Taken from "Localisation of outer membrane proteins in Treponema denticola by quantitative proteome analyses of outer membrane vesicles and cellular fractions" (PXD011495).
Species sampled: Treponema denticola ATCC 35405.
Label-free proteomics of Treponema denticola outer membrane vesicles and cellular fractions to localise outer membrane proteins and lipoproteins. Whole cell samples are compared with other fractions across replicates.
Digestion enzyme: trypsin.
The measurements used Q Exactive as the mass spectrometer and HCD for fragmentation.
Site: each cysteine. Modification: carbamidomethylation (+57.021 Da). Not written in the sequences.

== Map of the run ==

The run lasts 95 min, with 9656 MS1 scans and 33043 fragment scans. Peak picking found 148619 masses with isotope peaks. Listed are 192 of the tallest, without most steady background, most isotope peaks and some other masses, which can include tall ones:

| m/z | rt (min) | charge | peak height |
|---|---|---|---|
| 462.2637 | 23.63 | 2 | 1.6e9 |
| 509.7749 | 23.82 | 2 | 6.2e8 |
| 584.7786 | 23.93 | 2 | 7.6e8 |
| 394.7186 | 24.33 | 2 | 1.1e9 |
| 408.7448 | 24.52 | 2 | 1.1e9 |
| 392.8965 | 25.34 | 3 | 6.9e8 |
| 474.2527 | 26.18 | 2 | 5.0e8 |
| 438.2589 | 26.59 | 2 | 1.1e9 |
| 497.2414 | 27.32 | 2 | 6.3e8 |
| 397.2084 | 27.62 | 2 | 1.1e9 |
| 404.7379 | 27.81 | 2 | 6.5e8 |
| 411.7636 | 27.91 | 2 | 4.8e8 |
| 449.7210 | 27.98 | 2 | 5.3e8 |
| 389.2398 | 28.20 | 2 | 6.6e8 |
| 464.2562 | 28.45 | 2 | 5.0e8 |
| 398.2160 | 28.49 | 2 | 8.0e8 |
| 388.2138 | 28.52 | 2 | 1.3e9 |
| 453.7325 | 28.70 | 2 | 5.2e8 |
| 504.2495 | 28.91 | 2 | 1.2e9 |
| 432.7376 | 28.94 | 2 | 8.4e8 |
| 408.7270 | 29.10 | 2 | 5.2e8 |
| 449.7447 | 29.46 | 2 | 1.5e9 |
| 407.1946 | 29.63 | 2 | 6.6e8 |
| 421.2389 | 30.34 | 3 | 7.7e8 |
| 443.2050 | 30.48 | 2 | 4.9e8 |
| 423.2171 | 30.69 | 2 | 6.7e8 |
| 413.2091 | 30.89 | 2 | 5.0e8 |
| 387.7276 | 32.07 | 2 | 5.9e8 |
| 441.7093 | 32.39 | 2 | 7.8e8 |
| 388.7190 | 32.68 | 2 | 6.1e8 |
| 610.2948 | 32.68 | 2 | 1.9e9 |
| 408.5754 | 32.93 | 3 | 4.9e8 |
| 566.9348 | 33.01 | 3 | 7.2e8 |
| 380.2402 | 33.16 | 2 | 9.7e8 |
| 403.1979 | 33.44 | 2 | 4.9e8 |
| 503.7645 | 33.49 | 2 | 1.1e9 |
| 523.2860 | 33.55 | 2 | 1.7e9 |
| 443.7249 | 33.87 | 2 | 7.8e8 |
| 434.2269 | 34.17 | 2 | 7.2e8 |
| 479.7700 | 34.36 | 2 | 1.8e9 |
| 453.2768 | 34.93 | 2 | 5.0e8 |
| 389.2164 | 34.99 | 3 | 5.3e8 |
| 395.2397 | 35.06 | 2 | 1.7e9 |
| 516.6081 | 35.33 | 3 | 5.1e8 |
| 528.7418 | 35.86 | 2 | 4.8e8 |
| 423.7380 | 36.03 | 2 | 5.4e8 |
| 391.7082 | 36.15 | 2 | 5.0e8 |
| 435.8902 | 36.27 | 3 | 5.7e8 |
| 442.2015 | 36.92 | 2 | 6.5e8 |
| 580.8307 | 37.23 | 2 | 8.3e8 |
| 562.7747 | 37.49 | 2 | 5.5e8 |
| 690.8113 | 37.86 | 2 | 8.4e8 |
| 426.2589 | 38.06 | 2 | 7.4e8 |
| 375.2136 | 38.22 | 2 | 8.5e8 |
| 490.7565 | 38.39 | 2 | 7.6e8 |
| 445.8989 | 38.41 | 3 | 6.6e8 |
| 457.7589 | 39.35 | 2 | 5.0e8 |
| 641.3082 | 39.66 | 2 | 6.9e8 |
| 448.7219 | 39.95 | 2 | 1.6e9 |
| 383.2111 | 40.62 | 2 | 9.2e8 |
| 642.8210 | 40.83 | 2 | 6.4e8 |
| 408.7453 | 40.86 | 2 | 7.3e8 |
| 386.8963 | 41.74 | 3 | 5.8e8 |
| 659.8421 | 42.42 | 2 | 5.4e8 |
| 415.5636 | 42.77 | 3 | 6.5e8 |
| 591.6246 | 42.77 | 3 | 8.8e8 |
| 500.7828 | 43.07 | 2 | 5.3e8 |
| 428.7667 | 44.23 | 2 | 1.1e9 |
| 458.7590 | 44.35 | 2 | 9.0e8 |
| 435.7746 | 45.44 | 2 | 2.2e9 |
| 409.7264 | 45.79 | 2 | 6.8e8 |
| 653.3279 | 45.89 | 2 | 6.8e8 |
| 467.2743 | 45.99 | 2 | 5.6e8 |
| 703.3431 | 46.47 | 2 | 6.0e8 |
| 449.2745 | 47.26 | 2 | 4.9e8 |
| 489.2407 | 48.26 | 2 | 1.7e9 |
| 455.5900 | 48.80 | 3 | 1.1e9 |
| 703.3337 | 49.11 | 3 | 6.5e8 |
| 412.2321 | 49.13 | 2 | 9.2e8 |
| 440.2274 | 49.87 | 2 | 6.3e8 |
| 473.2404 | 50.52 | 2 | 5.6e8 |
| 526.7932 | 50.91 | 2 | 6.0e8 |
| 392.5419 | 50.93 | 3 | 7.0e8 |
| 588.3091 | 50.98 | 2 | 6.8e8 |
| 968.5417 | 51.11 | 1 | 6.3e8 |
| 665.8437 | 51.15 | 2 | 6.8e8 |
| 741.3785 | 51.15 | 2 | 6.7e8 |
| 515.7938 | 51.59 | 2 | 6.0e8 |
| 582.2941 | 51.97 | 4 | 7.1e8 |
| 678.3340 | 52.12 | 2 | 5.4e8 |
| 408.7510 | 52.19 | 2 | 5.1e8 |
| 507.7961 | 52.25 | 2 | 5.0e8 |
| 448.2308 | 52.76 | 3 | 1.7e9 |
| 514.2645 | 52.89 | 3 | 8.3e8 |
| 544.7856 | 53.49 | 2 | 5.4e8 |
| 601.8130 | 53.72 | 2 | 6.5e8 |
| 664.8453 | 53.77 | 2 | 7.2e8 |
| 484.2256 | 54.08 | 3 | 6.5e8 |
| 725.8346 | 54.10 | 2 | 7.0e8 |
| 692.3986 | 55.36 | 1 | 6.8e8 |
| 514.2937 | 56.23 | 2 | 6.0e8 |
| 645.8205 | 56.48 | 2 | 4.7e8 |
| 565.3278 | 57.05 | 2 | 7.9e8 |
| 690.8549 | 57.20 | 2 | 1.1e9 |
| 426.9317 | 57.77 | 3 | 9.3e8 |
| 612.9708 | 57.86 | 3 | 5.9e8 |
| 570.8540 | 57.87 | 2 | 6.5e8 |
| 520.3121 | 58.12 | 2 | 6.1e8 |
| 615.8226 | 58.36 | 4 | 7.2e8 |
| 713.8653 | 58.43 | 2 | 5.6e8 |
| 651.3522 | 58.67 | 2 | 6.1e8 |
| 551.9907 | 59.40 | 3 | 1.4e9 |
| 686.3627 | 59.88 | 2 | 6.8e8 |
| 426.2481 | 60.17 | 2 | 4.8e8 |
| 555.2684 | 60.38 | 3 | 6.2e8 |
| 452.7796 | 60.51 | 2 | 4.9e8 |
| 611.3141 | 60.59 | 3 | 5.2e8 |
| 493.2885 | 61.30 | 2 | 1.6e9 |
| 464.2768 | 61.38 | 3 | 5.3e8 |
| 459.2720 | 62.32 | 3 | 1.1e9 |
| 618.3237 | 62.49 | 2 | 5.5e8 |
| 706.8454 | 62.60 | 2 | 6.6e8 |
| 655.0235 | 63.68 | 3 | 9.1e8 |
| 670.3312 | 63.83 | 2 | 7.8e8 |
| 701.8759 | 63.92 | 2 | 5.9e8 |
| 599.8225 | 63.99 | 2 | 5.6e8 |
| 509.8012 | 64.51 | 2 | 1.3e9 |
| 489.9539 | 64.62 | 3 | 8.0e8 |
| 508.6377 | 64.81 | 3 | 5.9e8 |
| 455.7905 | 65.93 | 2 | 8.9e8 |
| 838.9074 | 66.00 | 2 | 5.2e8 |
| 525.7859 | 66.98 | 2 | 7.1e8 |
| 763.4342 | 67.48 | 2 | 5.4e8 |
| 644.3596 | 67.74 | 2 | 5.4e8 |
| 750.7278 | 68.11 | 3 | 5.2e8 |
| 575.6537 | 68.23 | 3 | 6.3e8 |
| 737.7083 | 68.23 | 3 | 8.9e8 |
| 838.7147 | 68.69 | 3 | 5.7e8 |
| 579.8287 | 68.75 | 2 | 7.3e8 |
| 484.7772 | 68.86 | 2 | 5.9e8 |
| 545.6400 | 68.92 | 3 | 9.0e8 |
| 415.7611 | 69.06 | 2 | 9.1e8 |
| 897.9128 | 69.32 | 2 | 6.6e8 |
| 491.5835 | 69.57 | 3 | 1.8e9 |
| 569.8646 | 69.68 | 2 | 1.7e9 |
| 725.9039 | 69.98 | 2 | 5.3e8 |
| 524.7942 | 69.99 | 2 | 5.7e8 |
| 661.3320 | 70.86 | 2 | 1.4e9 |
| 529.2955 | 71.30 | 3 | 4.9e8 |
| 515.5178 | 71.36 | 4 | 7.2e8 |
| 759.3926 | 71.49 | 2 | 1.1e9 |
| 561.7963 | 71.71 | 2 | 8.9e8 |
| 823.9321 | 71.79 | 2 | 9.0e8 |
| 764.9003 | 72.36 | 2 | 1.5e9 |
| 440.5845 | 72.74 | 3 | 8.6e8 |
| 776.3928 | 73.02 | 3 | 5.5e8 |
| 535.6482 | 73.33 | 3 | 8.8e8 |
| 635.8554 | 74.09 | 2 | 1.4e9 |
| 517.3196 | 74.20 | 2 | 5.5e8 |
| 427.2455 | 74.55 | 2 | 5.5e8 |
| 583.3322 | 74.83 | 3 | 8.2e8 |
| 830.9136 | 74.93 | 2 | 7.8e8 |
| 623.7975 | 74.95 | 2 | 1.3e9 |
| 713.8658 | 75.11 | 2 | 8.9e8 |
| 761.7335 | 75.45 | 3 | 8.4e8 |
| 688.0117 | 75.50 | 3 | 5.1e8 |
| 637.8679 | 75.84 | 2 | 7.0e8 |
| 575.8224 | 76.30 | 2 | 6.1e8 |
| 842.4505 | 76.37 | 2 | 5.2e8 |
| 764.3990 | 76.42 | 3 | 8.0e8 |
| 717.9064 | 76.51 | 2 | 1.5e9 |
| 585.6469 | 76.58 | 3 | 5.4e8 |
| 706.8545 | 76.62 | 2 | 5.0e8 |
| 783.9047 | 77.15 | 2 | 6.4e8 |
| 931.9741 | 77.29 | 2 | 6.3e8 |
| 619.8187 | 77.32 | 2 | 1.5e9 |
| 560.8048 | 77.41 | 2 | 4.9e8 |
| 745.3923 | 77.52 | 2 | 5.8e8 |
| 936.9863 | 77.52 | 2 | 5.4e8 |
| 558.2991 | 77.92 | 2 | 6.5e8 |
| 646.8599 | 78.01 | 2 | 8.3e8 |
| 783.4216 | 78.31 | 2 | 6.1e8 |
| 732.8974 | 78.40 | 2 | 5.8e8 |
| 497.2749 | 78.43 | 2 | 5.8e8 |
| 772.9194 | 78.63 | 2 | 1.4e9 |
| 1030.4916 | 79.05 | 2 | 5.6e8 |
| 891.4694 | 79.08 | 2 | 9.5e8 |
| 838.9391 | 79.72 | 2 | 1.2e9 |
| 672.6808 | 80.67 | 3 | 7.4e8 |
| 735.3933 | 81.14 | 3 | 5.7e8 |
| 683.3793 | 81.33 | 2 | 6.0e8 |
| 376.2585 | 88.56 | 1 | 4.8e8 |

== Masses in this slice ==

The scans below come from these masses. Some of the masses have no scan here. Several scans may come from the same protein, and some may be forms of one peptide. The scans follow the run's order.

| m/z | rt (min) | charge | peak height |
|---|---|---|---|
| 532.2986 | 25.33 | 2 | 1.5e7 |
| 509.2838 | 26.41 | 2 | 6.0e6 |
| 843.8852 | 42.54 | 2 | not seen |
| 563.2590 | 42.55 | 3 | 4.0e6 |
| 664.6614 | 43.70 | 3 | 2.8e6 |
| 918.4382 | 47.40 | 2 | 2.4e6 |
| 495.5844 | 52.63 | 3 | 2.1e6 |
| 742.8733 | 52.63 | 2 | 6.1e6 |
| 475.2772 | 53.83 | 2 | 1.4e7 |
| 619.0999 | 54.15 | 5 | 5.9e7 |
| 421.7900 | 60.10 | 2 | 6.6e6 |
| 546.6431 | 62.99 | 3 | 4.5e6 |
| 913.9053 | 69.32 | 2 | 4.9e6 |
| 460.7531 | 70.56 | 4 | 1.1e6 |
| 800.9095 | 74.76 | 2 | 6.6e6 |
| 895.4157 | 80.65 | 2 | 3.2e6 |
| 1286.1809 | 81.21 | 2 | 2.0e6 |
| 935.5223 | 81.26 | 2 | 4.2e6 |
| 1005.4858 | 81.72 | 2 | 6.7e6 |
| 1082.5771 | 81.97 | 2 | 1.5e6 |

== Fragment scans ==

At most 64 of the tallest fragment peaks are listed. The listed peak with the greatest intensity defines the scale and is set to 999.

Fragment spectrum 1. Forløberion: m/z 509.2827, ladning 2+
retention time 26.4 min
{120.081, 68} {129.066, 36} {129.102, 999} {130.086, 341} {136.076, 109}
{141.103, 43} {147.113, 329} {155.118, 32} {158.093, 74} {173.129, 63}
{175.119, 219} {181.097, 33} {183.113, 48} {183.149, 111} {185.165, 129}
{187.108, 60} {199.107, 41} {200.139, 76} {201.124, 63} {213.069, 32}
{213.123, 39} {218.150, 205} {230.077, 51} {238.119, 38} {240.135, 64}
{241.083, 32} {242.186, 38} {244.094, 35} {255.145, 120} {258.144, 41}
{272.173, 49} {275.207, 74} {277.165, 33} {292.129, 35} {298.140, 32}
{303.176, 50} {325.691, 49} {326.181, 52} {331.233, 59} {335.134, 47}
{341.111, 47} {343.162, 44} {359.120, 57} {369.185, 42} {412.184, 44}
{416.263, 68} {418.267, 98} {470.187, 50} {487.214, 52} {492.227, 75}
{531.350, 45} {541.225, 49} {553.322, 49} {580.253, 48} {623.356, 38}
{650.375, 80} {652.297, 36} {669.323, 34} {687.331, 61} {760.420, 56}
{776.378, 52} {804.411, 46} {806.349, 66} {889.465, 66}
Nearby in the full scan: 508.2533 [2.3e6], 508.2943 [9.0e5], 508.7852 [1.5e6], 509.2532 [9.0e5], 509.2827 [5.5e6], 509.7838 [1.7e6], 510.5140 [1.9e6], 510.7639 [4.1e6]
Putative peptide: KENDISLAK, 0.99
Protein: Amino acid ABC transporter, amino acid-binding protein, putative (TDE_2092, Q73KX5)
Assigned peaks: 129.10 -> y1-H2O+, 130.09 -> y1-NH3+, 147.11 -> y1+, 200.14 -> y2-H2O+, 201.12 -> y2-NH3+, 218.15 -> y2+, 240.14 -> b2-H2O+, 258.14 -> b2+, 331.23 -> y3+, 341.11 -> int. END-H2O, 343.16 -> int. NDI, 359.12 -> int. END, 418.27 -> y4+, 470.19 -> b4-NH3+, 487.21 -> b4+, 531.35 -> y5+, 669.32 -> b6-H2O+, 687.33 -> b6+, 760.42 -> y7+, 889.47 -> y8+

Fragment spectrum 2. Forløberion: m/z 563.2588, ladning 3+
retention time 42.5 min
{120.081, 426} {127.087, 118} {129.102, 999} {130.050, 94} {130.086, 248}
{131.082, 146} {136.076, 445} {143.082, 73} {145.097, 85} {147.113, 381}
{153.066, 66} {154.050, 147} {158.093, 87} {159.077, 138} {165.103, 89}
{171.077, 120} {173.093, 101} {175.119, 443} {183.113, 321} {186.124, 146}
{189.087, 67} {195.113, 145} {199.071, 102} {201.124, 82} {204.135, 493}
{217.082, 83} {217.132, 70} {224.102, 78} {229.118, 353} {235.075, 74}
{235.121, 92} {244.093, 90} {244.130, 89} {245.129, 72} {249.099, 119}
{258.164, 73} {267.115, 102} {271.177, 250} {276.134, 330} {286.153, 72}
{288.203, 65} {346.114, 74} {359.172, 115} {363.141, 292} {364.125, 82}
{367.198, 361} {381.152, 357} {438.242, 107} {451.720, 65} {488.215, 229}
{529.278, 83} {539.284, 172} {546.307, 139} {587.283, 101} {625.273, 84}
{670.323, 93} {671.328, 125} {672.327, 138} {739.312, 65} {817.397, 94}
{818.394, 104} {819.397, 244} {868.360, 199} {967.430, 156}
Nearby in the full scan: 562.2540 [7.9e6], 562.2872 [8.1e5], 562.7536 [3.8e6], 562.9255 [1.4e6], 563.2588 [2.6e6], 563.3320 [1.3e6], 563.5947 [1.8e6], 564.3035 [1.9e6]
Putative peptide: NEHPFNEVKDTEEV with an M+1 precursor, 0.80
Protein: Membrane protein, putative (TDE_0469, Q73QH4), if the peptide is right
Assigned peaks: 120.08 -> imm F, 229.12 -> y2-H2O+, 244.09 -> b2+, 359.17 -> int. PFN, 363.14 -> b3-H2O+, 364.13 -> b3-NH3+, 381.15 -> b3+, 488.22 -> int. PFNE, 587.28 -> int. PFNEV, 625.27 -> b5+, 739.31 -> b6+, 868.36 -> b7+, 967.43 -> b8+

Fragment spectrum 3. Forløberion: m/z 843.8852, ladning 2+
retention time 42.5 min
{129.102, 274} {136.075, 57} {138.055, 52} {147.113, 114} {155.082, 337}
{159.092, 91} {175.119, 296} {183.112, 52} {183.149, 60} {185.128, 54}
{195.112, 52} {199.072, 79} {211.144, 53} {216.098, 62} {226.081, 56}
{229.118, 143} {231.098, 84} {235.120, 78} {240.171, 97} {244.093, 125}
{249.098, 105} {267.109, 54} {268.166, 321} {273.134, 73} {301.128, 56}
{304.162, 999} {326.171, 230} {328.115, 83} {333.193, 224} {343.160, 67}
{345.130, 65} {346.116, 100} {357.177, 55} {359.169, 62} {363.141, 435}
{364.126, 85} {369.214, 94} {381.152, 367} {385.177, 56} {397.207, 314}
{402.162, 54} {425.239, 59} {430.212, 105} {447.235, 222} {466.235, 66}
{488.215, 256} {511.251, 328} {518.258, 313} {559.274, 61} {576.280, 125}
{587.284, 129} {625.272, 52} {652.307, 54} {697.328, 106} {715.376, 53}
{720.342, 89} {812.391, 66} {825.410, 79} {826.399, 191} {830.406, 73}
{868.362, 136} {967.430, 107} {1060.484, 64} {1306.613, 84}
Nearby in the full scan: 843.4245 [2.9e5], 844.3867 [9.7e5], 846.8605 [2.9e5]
Putative peptide: NEHPFNEVKDTEEV, 0.90
Protein: Membrane protein, putative (TDE_0469, Q73QH4)
Assigned peaks: 216.10 -> a2+, 226.08 -> b2-H2O+, 229.12 -> y2-H2O+, 244.09 -> b2+, 363.14 -> b3-H2O+, 364.13 -> b3-NH3+, 381.15 -> b3+, 625.27 -> b5+, 720.34 -> y6+, 868.36 -> b7+, 967.43 -> b8+, 1306.61 -> y11+

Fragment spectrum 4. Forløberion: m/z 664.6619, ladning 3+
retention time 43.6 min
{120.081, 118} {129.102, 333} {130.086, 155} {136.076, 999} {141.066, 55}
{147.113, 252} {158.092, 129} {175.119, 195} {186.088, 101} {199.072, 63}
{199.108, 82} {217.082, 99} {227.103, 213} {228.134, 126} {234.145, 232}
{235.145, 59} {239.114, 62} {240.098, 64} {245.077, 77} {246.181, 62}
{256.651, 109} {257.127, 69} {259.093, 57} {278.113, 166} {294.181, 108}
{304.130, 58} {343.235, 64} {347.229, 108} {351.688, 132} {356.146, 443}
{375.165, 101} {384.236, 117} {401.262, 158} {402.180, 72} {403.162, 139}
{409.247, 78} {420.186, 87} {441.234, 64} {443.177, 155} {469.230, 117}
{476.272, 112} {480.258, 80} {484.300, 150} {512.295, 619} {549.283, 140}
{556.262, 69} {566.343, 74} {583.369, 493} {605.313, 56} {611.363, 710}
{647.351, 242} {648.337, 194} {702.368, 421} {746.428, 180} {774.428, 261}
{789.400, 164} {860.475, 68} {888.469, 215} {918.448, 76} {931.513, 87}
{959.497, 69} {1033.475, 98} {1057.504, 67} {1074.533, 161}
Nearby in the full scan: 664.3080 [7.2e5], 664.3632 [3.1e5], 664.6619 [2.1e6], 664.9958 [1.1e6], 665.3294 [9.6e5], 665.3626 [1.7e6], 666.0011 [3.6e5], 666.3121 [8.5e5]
Putative peptide: RLNQVYNADESPEEISK, 0.99
Protein: Membrane protein, putative (TDE_0469, Q73QH4)
Assigned peaks: 129.10 -> y1-H2O+, 130.09 -> y1-NH3+, 136.08 -> imm Y, 147.11 -> y1+, 158.09 -> int. NA-CO, 186.09 -> int. NA, 199.07 -> int. ES-H2O, 199.11 -> int. PE-CO, 217.08 -> int. ES, 227.10 -> int. PE, 228.13 -> int. LN, 234.15 -> y2+, 245.08 -> int. DE, 256.65 -> b4++, 259.09 -> int. EE, 278.11 -> int. YN, 347.23 -> y3+, 351.69 -> y6++, 356.15 -> int. PEE, 384.24 -> b3+, 443.18 -> int. ESPE, 469.23 -> int. PEEI, 476.27 -> y4+, 480.26 -> b8++, 484.30 -> a4+, 512.30 -> b4+, 556.26 -> int. PEEIS, 583.37 -> a5+, 605.31 -> y5+, 611.36 -> b5+, 702.37 -> y6+, 746.43 -> a6+, 774.43 -> b6+, 789.40 -> y7+, 860.48 -> a7+, 888.47 -> b7+, 918.45 -> y8+, 1033.48 -> y9+, 1057.50 -> b9-NH3+, 1074.53 -> b9+

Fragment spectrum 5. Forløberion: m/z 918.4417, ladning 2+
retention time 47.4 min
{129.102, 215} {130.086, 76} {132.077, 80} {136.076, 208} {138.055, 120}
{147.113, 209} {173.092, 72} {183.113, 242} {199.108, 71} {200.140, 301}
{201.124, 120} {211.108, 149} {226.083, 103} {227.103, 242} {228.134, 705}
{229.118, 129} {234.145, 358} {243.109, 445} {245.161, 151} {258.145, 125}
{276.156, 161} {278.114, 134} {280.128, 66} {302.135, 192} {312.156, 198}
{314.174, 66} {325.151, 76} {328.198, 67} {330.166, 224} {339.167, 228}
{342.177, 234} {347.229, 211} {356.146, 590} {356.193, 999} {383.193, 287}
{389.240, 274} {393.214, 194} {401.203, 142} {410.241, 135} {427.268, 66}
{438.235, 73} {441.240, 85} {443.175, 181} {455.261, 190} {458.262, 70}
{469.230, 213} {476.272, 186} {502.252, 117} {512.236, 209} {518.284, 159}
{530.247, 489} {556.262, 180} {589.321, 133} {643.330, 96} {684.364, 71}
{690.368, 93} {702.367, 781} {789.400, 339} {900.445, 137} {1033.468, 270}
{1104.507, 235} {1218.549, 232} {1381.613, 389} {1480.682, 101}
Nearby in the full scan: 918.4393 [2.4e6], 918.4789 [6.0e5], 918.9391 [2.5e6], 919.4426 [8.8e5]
Compared with scan 4, this peptide measures about 156.10 Da lighter. Recurring here: that scan's y1+, y2+, y3+, y4+, y6+, y7+ and y9+. Moved by the same mass: that scan's b3+ to 228.13 (b2+ here), b4+ to 356.19 (b3+ here), b5+ to 455.26 (b4+ here).
Putative peptide: LNQVYNADESPEEISK, 0.99
Protein: Membrane protein, putative (TDE_0469, Q73QH4)
Assigned peaks: 129.10 -> y1-H2O+, 130.09 -> y1-NH3+, 136.08 -> imm Y, 147.11 -> y1+, 183.11 -> int. IS-H2O, 199.11 -> int. PE-CO, 200.14 -> a2+, 201.12 -> int. IS, 211.11 -> b2-NH3+, 227.10 -> int. PE, 228.13 -> b2+, 234.15 -> y2+, 243.11 -> int. NQ, 278.11 -> int. YN, 312.16 -> int. EIS-H2O, 328.20 -> a3+, 330.17 -> int. EIS, 339.17 -> b3-NH3+, 342.18 -> int. NQV, 347.23 -> y3+, 356.15 -> int. PEE, 356.19 -> b3+, 427.27 -> a4+, 438.24 -> b4-NH3+, 443.18 -> int. ESPE, 455.26 -> b4+, 458.26 -> y4-H2O+, 469.23 -> int. PEEI, 476.27 -> y4+, 556.26 -> int. PEEIS, 684.36 -> y6-H2O+, 702.37 -> y6+, 789.40 -> y7+, 1033.47 -> y9+, 1104.51 -> y10+, 1218.55 -> y11+, 1381.61 -> y12+, 1480.68 -> y13+

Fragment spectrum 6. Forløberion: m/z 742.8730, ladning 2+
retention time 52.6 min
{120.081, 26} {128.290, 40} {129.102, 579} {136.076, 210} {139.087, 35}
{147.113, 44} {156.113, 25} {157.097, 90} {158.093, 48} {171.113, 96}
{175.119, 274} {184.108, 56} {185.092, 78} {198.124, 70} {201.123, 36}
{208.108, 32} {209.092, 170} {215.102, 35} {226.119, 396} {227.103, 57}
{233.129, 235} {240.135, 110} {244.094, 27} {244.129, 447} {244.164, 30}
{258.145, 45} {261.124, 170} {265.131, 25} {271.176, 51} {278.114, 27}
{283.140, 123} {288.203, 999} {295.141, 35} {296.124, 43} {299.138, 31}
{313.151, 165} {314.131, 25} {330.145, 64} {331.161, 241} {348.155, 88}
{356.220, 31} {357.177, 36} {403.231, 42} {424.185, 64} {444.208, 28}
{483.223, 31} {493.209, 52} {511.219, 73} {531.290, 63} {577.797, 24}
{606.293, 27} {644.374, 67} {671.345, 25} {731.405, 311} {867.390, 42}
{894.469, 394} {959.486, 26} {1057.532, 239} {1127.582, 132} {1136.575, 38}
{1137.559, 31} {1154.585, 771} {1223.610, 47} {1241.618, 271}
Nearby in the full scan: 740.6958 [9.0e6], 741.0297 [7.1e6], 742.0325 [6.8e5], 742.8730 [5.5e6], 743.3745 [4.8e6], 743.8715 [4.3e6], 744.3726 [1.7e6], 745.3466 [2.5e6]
Putative peptide: DKSPYYSIQDIR, 0.99
Protein: Amino acid ABC transporter, amino acid-binding protein, putative (TDE_2092, Q73KX5)
Assigned peaks: 136.08 -> imm Y, 157.10 -> int. SP-CO, 158.09 -> y1-NH3+, 175.12 -> y1+, 185.09 -> int. SP, 201.12 -> int. SI, 226.12 -> b2-H2O+, 227.10 -> b2-NH3+, 233.13 -> int. PY-CO, 244.09 -> int. QD, 244.13 -> b2+, 261.12 -> int. PY, 271.18 -> y2-NH3+, 288.20 -> y2+, 313.15 -> b3-H2O+, 330.15 -> int. SPY-H2O, 331.16 -> b3+, 348.16 -> int. SPY, 357.18 -> int. IQD, 403.23 -> y3+, 424.19 -> int. PYY, 444.21 -> int. SIQD, 511.22 -> int. SPYY, 531.29 -> y4+, 577.80 -> y9++, 644.37 -> y5+, 731.41 -> y6+, 894.47 -> y7+, 1057.53 -> y8+, 1136.58 -> y9-H2O+, 1137.56 -> y9-NH3+, 1154.59 -> y9+, 1223.61 -> y10-H2O+, 1241.62 -> y10+

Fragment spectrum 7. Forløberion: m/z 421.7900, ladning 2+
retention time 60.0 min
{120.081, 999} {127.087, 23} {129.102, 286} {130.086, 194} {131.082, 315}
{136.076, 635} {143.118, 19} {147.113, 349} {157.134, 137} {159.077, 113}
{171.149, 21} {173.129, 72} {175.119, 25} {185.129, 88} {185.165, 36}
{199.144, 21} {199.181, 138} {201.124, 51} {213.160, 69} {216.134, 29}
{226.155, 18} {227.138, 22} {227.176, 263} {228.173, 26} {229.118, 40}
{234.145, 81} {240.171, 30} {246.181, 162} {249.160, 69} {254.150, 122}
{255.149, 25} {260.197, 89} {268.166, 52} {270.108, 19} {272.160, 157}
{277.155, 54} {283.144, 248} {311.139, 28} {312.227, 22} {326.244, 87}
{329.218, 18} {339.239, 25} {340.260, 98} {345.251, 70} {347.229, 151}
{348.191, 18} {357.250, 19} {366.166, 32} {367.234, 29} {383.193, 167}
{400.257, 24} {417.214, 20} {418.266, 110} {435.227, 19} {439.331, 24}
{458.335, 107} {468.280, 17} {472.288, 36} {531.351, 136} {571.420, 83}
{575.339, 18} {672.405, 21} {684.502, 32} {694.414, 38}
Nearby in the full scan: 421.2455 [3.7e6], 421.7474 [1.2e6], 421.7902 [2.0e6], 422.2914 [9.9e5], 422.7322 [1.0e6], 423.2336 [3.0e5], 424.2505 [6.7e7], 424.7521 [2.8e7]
Putative peptide: SAIILVVK, 0.99
Protein: Amino acid ABC transporter, amino acid-binding protein, putative (TDE_2092, Q73KX5)
Assigned peaks: 129.10 -> y1-H2O+, 130.09 -> y1-NH3+, 131.08 -> a2+, 147.11 -> y1+, 159.08 -> b2+, 228.17 -> y2-H2O+, 246.18 -> y2+, 254.15 -> b3-H2O+, 272.16 -> b3+, 312.23 -> int. LVV, 326.24 -> int. ILV, 340.26 -> int. IIL, 345.25 -> y3+, 367.23 -> b4-H2O+, 439.33 -> int. IILV, 458.34 -> y4+, 571.42 -> y5+, 684.50 -> y6+

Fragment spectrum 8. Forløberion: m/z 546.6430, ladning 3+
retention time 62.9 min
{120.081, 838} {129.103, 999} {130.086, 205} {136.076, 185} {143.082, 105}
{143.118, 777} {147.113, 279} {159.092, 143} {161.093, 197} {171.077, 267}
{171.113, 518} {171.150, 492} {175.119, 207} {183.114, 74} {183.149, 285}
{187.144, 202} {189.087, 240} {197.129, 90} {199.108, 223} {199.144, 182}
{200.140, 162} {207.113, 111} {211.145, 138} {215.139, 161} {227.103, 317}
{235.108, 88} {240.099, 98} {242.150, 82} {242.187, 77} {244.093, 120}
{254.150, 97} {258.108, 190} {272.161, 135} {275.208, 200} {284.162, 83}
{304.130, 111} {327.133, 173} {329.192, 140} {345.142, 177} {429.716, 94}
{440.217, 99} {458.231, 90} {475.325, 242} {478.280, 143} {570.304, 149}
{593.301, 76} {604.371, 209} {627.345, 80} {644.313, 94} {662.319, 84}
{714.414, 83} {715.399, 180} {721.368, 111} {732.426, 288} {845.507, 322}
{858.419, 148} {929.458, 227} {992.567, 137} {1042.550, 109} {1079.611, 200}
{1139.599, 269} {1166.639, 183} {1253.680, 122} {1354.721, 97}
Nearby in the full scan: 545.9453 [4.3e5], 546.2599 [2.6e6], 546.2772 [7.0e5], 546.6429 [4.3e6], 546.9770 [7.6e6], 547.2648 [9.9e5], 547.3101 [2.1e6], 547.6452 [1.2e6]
Putative peptide: IGITSSSFIQESLKK, 0.99
Protein: Amino acid ABC transporter, amino acid-binding protein, putative (TDE_2092, Q73KX5)
Assigned peaks: 120.08 -> imm F, 129.10 -> y1-H2O+, 130.09 -> y1-NH3+, 143.12 -> a2+, 147.11 -> y1+, 171.11 -> b2+, 254.15 -> int. GIT-H2O, 272.16 -> int. GIT, 275.21 -> y2+, 327.13 -> int. QES-H2O, 345.14 -> int. QES, 475.33 -> y4+, 604.37 -> y5+, 627.35 -> y11++, 714.41 -> y6-H2O+, 715.40 -> y6-NH3+, 732.43 -> y6+, 845.51 -> y7+, 1079.61 -> y9+, 1166.64 -> y10+, 1253.68 -> y11+, 1354.72 -> y12+

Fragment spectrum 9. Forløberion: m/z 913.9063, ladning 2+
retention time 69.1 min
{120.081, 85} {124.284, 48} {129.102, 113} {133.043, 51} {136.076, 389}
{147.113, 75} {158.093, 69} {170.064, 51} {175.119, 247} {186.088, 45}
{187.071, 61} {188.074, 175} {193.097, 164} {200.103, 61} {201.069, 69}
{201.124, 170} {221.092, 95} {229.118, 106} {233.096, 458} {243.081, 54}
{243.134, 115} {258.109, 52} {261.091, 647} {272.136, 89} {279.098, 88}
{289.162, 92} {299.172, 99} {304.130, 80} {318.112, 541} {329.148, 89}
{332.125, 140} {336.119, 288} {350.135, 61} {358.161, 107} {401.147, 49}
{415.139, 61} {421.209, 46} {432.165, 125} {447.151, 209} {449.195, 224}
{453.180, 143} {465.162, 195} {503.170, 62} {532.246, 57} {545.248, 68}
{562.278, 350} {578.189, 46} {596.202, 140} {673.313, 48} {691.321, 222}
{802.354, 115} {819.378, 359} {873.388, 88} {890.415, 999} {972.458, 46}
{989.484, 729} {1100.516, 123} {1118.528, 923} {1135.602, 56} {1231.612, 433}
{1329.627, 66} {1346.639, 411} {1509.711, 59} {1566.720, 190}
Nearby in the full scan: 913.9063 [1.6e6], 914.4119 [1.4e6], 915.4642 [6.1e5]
Putative peptide: MEGYDIEVAQELCNR, 0.99
Protein: Amino acid ABC transporter, amino acid-binding protein, putative (TDE_2092, Q73KX5)
Assigned peaks: 133.04 -> imm C(cam), 136.08 -> imm Y, 158.09 -> y1-NH3+, 175.12 -> y1+, 187.07 -> int. EG, 193.10 -> int. GY-CO, 200.10 -> int. AQ, 201.12 -> int. DI-CO, 221.09 -> int. GY, 229.12 -> int. DI, 233.10 -> a2+, 243.08 -> b2-H2O+, 243.13 -> int. IE, 258.11 -> int. QE, 261.09 -> b2+, 272.14 -> y2-NH3+, 279.10 -> int. YD, 289.16 -> y2+, 299.17 -> int. VAQ, 318.11 -> b3+, 329.15 -> int. AQE, 332.13 -> int. EGY-H2O, 336.12 -> int. GYD, 350.14 -> int. EGY, 358.16 -> int. DIE, 432.17 -> y3-NH3+, 449.20 -> y3+, 465.16 -> int. EGYD, 545.25 -> y4-NH3+, 562.28 -> y4+, 578.19 -> b5-H2O+, 596.20 -> b5+, 673.31 -> y5-H2O+, 691.32 -> y5+, 802.35 -> y6-NH3+, 819.38 -> y6+, 873.39 -> y7-NH3+, 890.42 -> y7+, 972.46 -> y8-NH3+, 989.48 -> y8+, 1100.52 -> y9-H2O+, 1118.53 -> y9+, 1231.61 -> y10+, 1346.64 -> y11+, 1509.71 -> y12+, 1566.72 -> y13+

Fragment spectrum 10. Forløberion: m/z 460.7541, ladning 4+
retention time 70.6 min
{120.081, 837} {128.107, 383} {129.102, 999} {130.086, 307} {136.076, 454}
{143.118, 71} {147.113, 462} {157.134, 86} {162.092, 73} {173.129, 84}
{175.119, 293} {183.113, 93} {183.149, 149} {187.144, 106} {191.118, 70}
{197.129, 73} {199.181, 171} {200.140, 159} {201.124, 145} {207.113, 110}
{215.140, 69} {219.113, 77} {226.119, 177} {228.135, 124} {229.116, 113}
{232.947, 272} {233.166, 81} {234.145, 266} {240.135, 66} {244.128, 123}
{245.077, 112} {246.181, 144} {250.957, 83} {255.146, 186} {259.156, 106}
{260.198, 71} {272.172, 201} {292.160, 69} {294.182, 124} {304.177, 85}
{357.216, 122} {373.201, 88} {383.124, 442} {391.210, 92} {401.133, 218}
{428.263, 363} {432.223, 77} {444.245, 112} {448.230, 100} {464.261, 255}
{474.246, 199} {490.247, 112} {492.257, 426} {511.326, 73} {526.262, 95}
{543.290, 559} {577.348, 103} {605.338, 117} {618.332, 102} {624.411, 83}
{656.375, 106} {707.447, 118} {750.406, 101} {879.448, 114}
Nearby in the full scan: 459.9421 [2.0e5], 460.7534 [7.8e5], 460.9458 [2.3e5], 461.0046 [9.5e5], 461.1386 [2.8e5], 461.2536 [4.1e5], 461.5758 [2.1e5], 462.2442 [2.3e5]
Putative peptide: RFSTIIDKEFLDEVK, 0.99
Protein: Membrane protein, putative (TDE_0469, Q73QH4)
Assigned peaks: 120.08 -> imm F, 129.10 -> y1-H2O+, 130.09 -> y1-NH3+, 147.11 -> y1+, 246.18 -> y2+, 304.18 -> b2+, 357.22 -> y3-H2O+, 373.20 -> b3-H2O+, 391.21 -> b3+, 464.26 -> a4+, 474.25 -> b4-H2O+, 490.25 -> y4+, 492.26 -> b4+, 577.35 -> a5+, 605.34 -> b5+, 618.33 -> y10++, 750.41 -> y6+, 879.45 -> y7+

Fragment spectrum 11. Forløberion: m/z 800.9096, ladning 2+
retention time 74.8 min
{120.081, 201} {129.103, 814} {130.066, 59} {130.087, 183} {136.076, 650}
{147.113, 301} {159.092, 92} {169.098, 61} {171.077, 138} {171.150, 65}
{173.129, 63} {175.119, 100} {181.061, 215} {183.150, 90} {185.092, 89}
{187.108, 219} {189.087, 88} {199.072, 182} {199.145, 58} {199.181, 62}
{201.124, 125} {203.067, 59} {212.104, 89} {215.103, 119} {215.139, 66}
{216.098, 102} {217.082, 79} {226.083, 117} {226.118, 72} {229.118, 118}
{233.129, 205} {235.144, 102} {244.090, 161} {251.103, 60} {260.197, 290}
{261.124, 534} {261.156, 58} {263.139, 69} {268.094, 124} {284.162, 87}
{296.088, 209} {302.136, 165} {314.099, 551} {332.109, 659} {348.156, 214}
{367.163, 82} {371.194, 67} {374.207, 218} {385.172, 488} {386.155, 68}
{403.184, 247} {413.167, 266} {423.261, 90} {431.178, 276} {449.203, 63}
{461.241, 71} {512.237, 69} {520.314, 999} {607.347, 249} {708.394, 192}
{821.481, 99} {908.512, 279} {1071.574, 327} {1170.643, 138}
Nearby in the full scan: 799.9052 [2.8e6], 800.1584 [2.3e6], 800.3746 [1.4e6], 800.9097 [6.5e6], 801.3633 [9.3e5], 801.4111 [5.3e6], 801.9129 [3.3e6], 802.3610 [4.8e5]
Putative peptide: ESDVVYSLTSPYIK, 0.99
Protein: Amino acid ABC transporter, amino acid-binding protein, putative (TDE_2092, Q73KX5)
Assigned peaks: 129.10 -> y1-H2O+, 130.09 -> y1-NH3+, 136.08 -> imm Y, 147.11 -> y1+, 171.15 -> int. VV-CO, 173.13 -> int. SL-CO, 185.09 -> int. SP, 187.11 -> int. DV-CO, 189.09 -> a2+, 199.07 -> b2-H2O+, 199.15 -> int. VV, 201.12 -> int. SL, 203.07 -> int. SD, 215.10 -> int. DV, 215.14 -> int. LT, 217.08 -> b2+, 233.13 -> int. PY-CO, 235.14 -> int. VY-CO, 251.10 -> int. YS, 260.20 -> y2+, 261.12 -> int. PY, 263.14 -> int. VY, 302.14 -> int. SDV, 314.10 -> b3-H2O+, 332.11 -> b3+, 348.16 -> int. SPY, 374.21 -> int. PYI, 403.18 -> a4+, 413.17 -> b4-H2O+, 423.26 -> y3+, 431.18 -> b4+, 449.20 -> int. TSPY, 461.24 -> int. SPYI, 512.24 -> b5-H2O+, 520.31 -> y4+, 607.35 -> y5+, 708.39 -> y6+, 821.48 -> y7+, 908.51 -> y8+, 1071.57 -> y9+, 1170.64 -> y10+

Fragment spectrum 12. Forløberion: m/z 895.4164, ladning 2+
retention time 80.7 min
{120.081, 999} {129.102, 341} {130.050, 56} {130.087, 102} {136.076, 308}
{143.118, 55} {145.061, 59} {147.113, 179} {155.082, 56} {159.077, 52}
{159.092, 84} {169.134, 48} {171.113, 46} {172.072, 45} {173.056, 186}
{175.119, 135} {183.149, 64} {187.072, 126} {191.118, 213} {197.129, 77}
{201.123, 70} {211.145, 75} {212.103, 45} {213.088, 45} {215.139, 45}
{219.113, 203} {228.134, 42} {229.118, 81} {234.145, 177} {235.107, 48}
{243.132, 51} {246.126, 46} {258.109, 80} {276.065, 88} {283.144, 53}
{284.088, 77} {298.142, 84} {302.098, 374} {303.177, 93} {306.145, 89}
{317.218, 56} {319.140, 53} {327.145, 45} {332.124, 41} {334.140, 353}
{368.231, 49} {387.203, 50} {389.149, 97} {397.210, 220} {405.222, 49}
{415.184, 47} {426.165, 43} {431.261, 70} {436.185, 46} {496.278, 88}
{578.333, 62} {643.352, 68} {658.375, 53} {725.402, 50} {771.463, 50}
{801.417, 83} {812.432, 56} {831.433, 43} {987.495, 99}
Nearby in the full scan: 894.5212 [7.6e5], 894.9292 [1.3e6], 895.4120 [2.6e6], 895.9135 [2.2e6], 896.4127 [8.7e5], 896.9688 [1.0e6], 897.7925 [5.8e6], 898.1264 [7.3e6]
Putative peptide: DGEIDCIWSAFVYSK, 0.90
Protein: Amino acid ABC transporter, amino acid-binding protein, putative (TDE_2092, Q73KX5)
Assigned peaks: 120.08 -> imm F, 129.10 -> y1-H2O+, 130.09 -> y1-NH3+, 136.08 -> imm Y, 145.06 -> a2+, 147.11 -> y1+, 159.08 -> int. SA, 159.09 -> imm W, 173.06 -> b2+, 187.07 -> int. GE, 191.12 -> int. AF-CO, 201.12 -> int. ID-CO, 215.14 -> int. EI-CO, 219.11 -> int. AF, 229.12 -> int. ID, 234.15 -> y2+, 243.13 -> int. EI, 276.07 -> int. DC, 284.09 -> b3-H2O+, 302.10 -> b3+, 306.15 -> int. SAF, 387.20 -> int. IWS, 389.15 -> int. IDC, 397.21 -> y3+, 415.18 -> b4+, 496.28 -> y4+, 643.35 -> y5+, 801.42 -> y7+, 987.50 -> y8+

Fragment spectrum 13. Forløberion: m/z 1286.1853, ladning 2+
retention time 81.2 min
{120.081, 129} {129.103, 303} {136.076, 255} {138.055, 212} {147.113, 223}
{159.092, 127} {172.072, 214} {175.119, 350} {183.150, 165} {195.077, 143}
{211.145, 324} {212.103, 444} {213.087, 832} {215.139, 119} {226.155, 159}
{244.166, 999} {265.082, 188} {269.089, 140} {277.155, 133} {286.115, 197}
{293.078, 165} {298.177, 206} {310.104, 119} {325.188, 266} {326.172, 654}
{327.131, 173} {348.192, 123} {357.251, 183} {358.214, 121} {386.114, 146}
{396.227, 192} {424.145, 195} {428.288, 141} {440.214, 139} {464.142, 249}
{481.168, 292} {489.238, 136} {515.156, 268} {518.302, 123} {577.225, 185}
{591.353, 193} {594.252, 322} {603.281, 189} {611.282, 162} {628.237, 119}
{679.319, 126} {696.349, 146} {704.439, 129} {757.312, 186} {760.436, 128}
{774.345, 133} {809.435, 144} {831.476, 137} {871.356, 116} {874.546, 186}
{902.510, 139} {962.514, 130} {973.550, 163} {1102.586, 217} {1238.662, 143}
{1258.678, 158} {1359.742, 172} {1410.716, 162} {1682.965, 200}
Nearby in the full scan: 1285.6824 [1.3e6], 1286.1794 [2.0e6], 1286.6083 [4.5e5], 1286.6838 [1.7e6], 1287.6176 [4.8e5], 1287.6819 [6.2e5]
Putative peptide: no reliable match

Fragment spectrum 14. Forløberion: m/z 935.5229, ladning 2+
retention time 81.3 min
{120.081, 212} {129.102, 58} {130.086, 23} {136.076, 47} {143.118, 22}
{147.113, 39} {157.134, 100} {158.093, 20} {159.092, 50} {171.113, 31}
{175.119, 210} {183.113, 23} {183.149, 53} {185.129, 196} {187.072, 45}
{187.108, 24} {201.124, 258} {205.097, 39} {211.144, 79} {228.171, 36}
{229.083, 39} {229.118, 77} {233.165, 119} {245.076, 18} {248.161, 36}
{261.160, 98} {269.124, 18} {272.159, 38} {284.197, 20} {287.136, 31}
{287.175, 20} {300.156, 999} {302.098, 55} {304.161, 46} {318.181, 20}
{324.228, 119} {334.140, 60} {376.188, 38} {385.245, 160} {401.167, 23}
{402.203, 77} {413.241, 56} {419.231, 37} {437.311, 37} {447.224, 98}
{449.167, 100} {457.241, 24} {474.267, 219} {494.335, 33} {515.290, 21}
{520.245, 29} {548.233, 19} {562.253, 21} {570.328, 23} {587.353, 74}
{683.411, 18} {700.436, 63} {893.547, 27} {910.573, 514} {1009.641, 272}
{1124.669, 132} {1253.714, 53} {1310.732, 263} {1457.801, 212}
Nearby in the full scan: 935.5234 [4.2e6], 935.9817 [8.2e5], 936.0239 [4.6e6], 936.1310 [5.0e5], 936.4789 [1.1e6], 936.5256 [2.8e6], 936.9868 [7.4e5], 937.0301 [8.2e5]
Putative peptide: IADIFGEDVPILIGIER, 0.99
Protein: Membrane protein, putative (TDE_0469, Q73QH4)
Assigned peaks: 120.08 -> imm F, 143.12 -> int. IG-CO, 157.13 -> a2+, 158.09 -> y1-NH3+, 171.11 -> int. IG, 175.12 -> y1+, 183.15 -> int. PI-CO, 185.13 -> b2+, 187.07 -> int. AD, 201.12 -> int. DI-CO, 205.10 -> int. FG, 211.14 -> int. PI, 229.12 -> int. DI, 233.17 -> int. IF-CO, 245.08 -> int. ED, 261.16 -> int. IF, 272.16 -> a3+, 284.20 -> int. LIG, 287.14 -> y2-NH3+, 300.16 -> b3+, 302.10 -> int. GED, 304.16 -> y2+, 318.18 -> int. IFG, 324.23 -> int. PIL, 334.14 -> int. FGE, 376.19 -> int. DIF, 385.25 -> a4+, 401.17 -> int. GEDV, 413.24 -> b4+, 437.31 -> int. PILI, 447.22 -> int. ADIF, 449.17 -> int. FGED, 457.24 -> y4-NH3+, 474.27 -> y4+, 494.34 -> int. PILIG, 570.33 -> y5-NH3+, 587.35 -> y5+, 683.41 -> y6-NH3+, 700.44 -> y6+, 893.55 -> y8-NH3+, 910.57 -> y8+, 1009.64 -> y9+, 1124.67 -> y10+, 1253.71 -> y11+, 1310.73 -> y12+, 1457.80 -> y13+

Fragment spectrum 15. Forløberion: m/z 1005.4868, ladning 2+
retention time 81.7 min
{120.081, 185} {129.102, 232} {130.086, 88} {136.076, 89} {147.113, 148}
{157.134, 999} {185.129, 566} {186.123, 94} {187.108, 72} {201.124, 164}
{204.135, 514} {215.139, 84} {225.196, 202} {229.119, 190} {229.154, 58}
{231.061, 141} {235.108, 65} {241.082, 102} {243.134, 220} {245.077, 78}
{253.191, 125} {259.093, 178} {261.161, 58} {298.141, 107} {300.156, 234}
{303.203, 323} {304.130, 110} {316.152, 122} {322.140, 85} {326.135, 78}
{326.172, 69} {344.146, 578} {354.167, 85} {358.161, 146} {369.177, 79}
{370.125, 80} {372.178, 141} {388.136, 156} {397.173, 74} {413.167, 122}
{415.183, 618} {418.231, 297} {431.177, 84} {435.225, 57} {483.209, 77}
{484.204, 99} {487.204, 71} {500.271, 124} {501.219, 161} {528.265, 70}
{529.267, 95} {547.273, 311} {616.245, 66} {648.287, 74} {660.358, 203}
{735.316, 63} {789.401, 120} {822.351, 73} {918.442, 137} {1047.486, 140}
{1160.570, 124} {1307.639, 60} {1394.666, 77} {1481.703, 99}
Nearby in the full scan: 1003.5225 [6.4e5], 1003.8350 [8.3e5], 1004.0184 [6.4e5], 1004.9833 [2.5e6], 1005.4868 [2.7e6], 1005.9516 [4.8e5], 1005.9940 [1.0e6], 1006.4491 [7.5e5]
Putative peptide: AIDDLSSFLEEEIEDVGK with an M+1 precursor, 0.99
Protein: Membrane protein, putative (TDE_0469, Q73QH4)
Assigned peaks: 120.08 -> imm F, 129.10 -> y1-H2O+, 130.09 -> y1-NH3+, 147.11 -> y1+, 157.13 -> a2+, 185.13 -> b2+, 186.12 -> y2-H2O+, 187.11 -> y2-NH3+, 201.12 -> int. LS, 204.14 -> y2+, 215.14 -> int. LE-CO, 229.12 -> int. ID, 231.06 -> int. DD, 235.11 -> int. SF, 241.08 -> int. EE-H2O, 243.13 -> int. LE, 245.08 -> int. ED, 259.09 -> int. EE, 261.16 -> int. FL, 298.14 -> int. DLS-H2O, 300.16 -> b3+, 303.20 -> y3+, 304.13 -> int. SSF-H2O, 316.15 -> int. DLS, 322.14 -> int. SSF, 344.15 -> int. IDD, 354.17 -> int. LEE-H2O, 358.16 -> int. IED, 370.13 -> int. EEE-H2O, 372.18 -> int. LEE, 388.14 -> int. EEE, 397.17 -> b4-H2O+, 415.18 -> b4+, 418.23 -> y4+, 431.18 -> int. DDLS, 435.23 -> int. LSSF, 487.20 -> int. EIED, 500.27 -> a5+, 501.22 -> int. LEEE, 528.27 -> b5+, 529.27 -> y5-H2O+, 547.27 -> y5+, 660.36 -> y6+, 789.40 -> y7+, 918.44 -> y8+, 1047.49 -> y9+, 1160.57 -> y10+, 1307.64 -> y11+, 1394.67 -> y12+, 1481.70 -> y13+

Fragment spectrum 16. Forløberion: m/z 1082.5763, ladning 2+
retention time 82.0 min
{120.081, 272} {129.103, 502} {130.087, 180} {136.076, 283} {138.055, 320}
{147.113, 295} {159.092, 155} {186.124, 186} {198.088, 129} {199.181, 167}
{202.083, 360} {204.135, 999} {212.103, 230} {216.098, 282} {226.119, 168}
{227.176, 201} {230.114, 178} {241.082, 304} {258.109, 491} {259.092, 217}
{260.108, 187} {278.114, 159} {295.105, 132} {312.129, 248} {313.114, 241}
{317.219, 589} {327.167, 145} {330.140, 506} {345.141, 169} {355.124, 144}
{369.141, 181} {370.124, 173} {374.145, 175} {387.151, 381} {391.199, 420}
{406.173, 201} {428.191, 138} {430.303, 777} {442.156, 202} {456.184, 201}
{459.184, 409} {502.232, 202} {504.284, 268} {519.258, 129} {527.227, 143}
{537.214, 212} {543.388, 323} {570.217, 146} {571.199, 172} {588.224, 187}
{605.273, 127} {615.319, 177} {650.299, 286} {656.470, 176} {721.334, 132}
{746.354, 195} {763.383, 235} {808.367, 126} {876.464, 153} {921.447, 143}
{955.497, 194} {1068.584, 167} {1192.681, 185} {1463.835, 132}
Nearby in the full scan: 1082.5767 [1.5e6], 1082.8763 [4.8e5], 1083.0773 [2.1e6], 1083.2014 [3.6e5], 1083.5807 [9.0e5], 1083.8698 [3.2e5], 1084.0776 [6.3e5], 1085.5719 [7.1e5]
Putative peptide: NSQEELSAIMQNYLILLGK, 0.99
Protein: Membrane protein, putative (TDE_0469, Q73QH4)
Assigned peaks: 129.10 -> y1-H2O+, 130.09 -> y1-NH3+, 136.08 -> imm Y, 147.11 -> y1+, 186.12 -> y2-H2O+, 198.09 -> int. SQ-H2O, 199.18 -> int. LI-CO, 202.08 -> b2+, 204.14 -> y2+, 216.10 -> int. SQ, 227.18 -> int. LI, 230.11 -> int. QE-CO, 241.08 -> int. EE-H2O, 258.11 -> int. QE, 259.09 -> int. EE, 260.11 -> int. MQ, 278.11 -> int. NY, 312.13 -> b3-H2O+, 313.11 -> b3-NH3+, 317.22 -> y3+, 330.14 -> b3+, 345.14 -> int. SQE, 369.14 -> int. QEE-H2O, 387.15 -> int. QEE, 391.20 -> int. NYL, 406.17 -> int. QNY, 430.30 -> y4+, 442.16 -> b4-NH3+, 459.18 -> b4+, 504.28 -> int. NYLI, 519.26 -> int. QNYL, 537.21 -> int. MQNY, 543.39 -> y5+, 570.22 -> b5-H2O+, 571.20 -> b5-NH3+, 588.22 -> b5+, 656.47 -> y6+, 1192.68 -> y10+, 1463.84 -> y13+

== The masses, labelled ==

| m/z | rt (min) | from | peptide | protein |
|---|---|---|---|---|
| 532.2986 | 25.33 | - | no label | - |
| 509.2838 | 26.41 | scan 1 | KENDISLAK | Amino acid ABC transporter, amino acid-binding protein, putative (Q73KX5) |
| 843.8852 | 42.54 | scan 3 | NEHPFNEVKDTEEV | Membrane protein, putative (Q73QH4) |
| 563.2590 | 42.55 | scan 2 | NEHPFNEVKDTEEV with an M+1 precursor (uncertain) | Membrane protein, putative (Q73QH4), if the peptide is right |
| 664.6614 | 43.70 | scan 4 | RLNQVYNADESPEEISK | Membrane protein, putative (Q73QH4) |
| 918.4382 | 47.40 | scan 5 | LNQVYNADESPEEISK | Membrane protein, putative (Q73QH4) |
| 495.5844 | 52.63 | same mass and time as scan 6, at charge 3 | DKSPYYSIQDIR | Amino acid ABC transporter, amino acid-binding protein, putative (Q73KX5) |
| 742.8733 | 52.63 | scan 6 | DKSPYYSIQDIR | Amino acid ABC transporter, amino acid-binding protein, putative (Q73KX5) |
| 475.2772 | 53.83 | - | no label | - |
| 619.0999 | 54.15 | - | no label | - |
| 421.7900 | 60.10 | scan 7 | SAIILVVK | Amino acid ABC transporter, amino acid-binding protein, putative (Q73KX5) |
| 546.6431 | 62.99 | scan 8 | IGITSSSFIQESLKK | Amino acid ABC transporter, amino acid-binding protein, putative (Q73KX5) |
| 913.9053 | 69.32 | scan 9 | MEGYDIEVAQELCNR | Amino acid ABC transporter, amino acid-binding protein, putative (Q73KX5) |
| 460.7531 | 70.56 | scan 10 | RFSTIIDKEFLDEVK | Membrane protein, putative (Q73QH4) |
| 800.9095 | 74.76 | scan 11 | ESDVVYSLTSPYIK | Amino acid ABC transporter, amino acid-binding protein, putative (Q73KX5) |
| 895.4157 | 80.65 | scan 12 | DGEIDCIWSAFVYSK | Amino acid ABC transporter, amino acid-binding protein, putative (Q73KX5) |
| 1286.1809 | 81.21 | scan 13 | no label | - |
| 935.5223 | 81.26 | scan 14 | IADIFGEDVPILIGIER | Membrane protein, putative (Q73QH4) |
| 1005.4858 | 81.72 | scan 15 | AIDDLSSFLEEEIEDVGK with an M+1 precursor | Membrane protein, putative (Q73QH4) |
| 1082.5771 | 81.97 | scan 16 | NSQEELSAIMQNYLILLGK | Membrane protein, putative (Q73QH4) |

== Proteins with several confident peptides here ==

- Scans 1, 6, 7, 8, 9, 11 and 12: 7 peptides of Amino acid ABC transporter, amino acid-binding protein, putative (TDE_2092, Q73KX5). These scans cover residues 35-43, 71-85, 106-154 and 158-172 of its 279 residues.
- Scans 3, 4, 5, 10, 14, 15 and 16: 7 peptides of Membrane protein, putative (TDE_0469, Q73QH4). These scans cover residues 63-94, 491-508, 518-534, 634-652 and 892-905 of its 905 residues. Scan 2 may belong here too.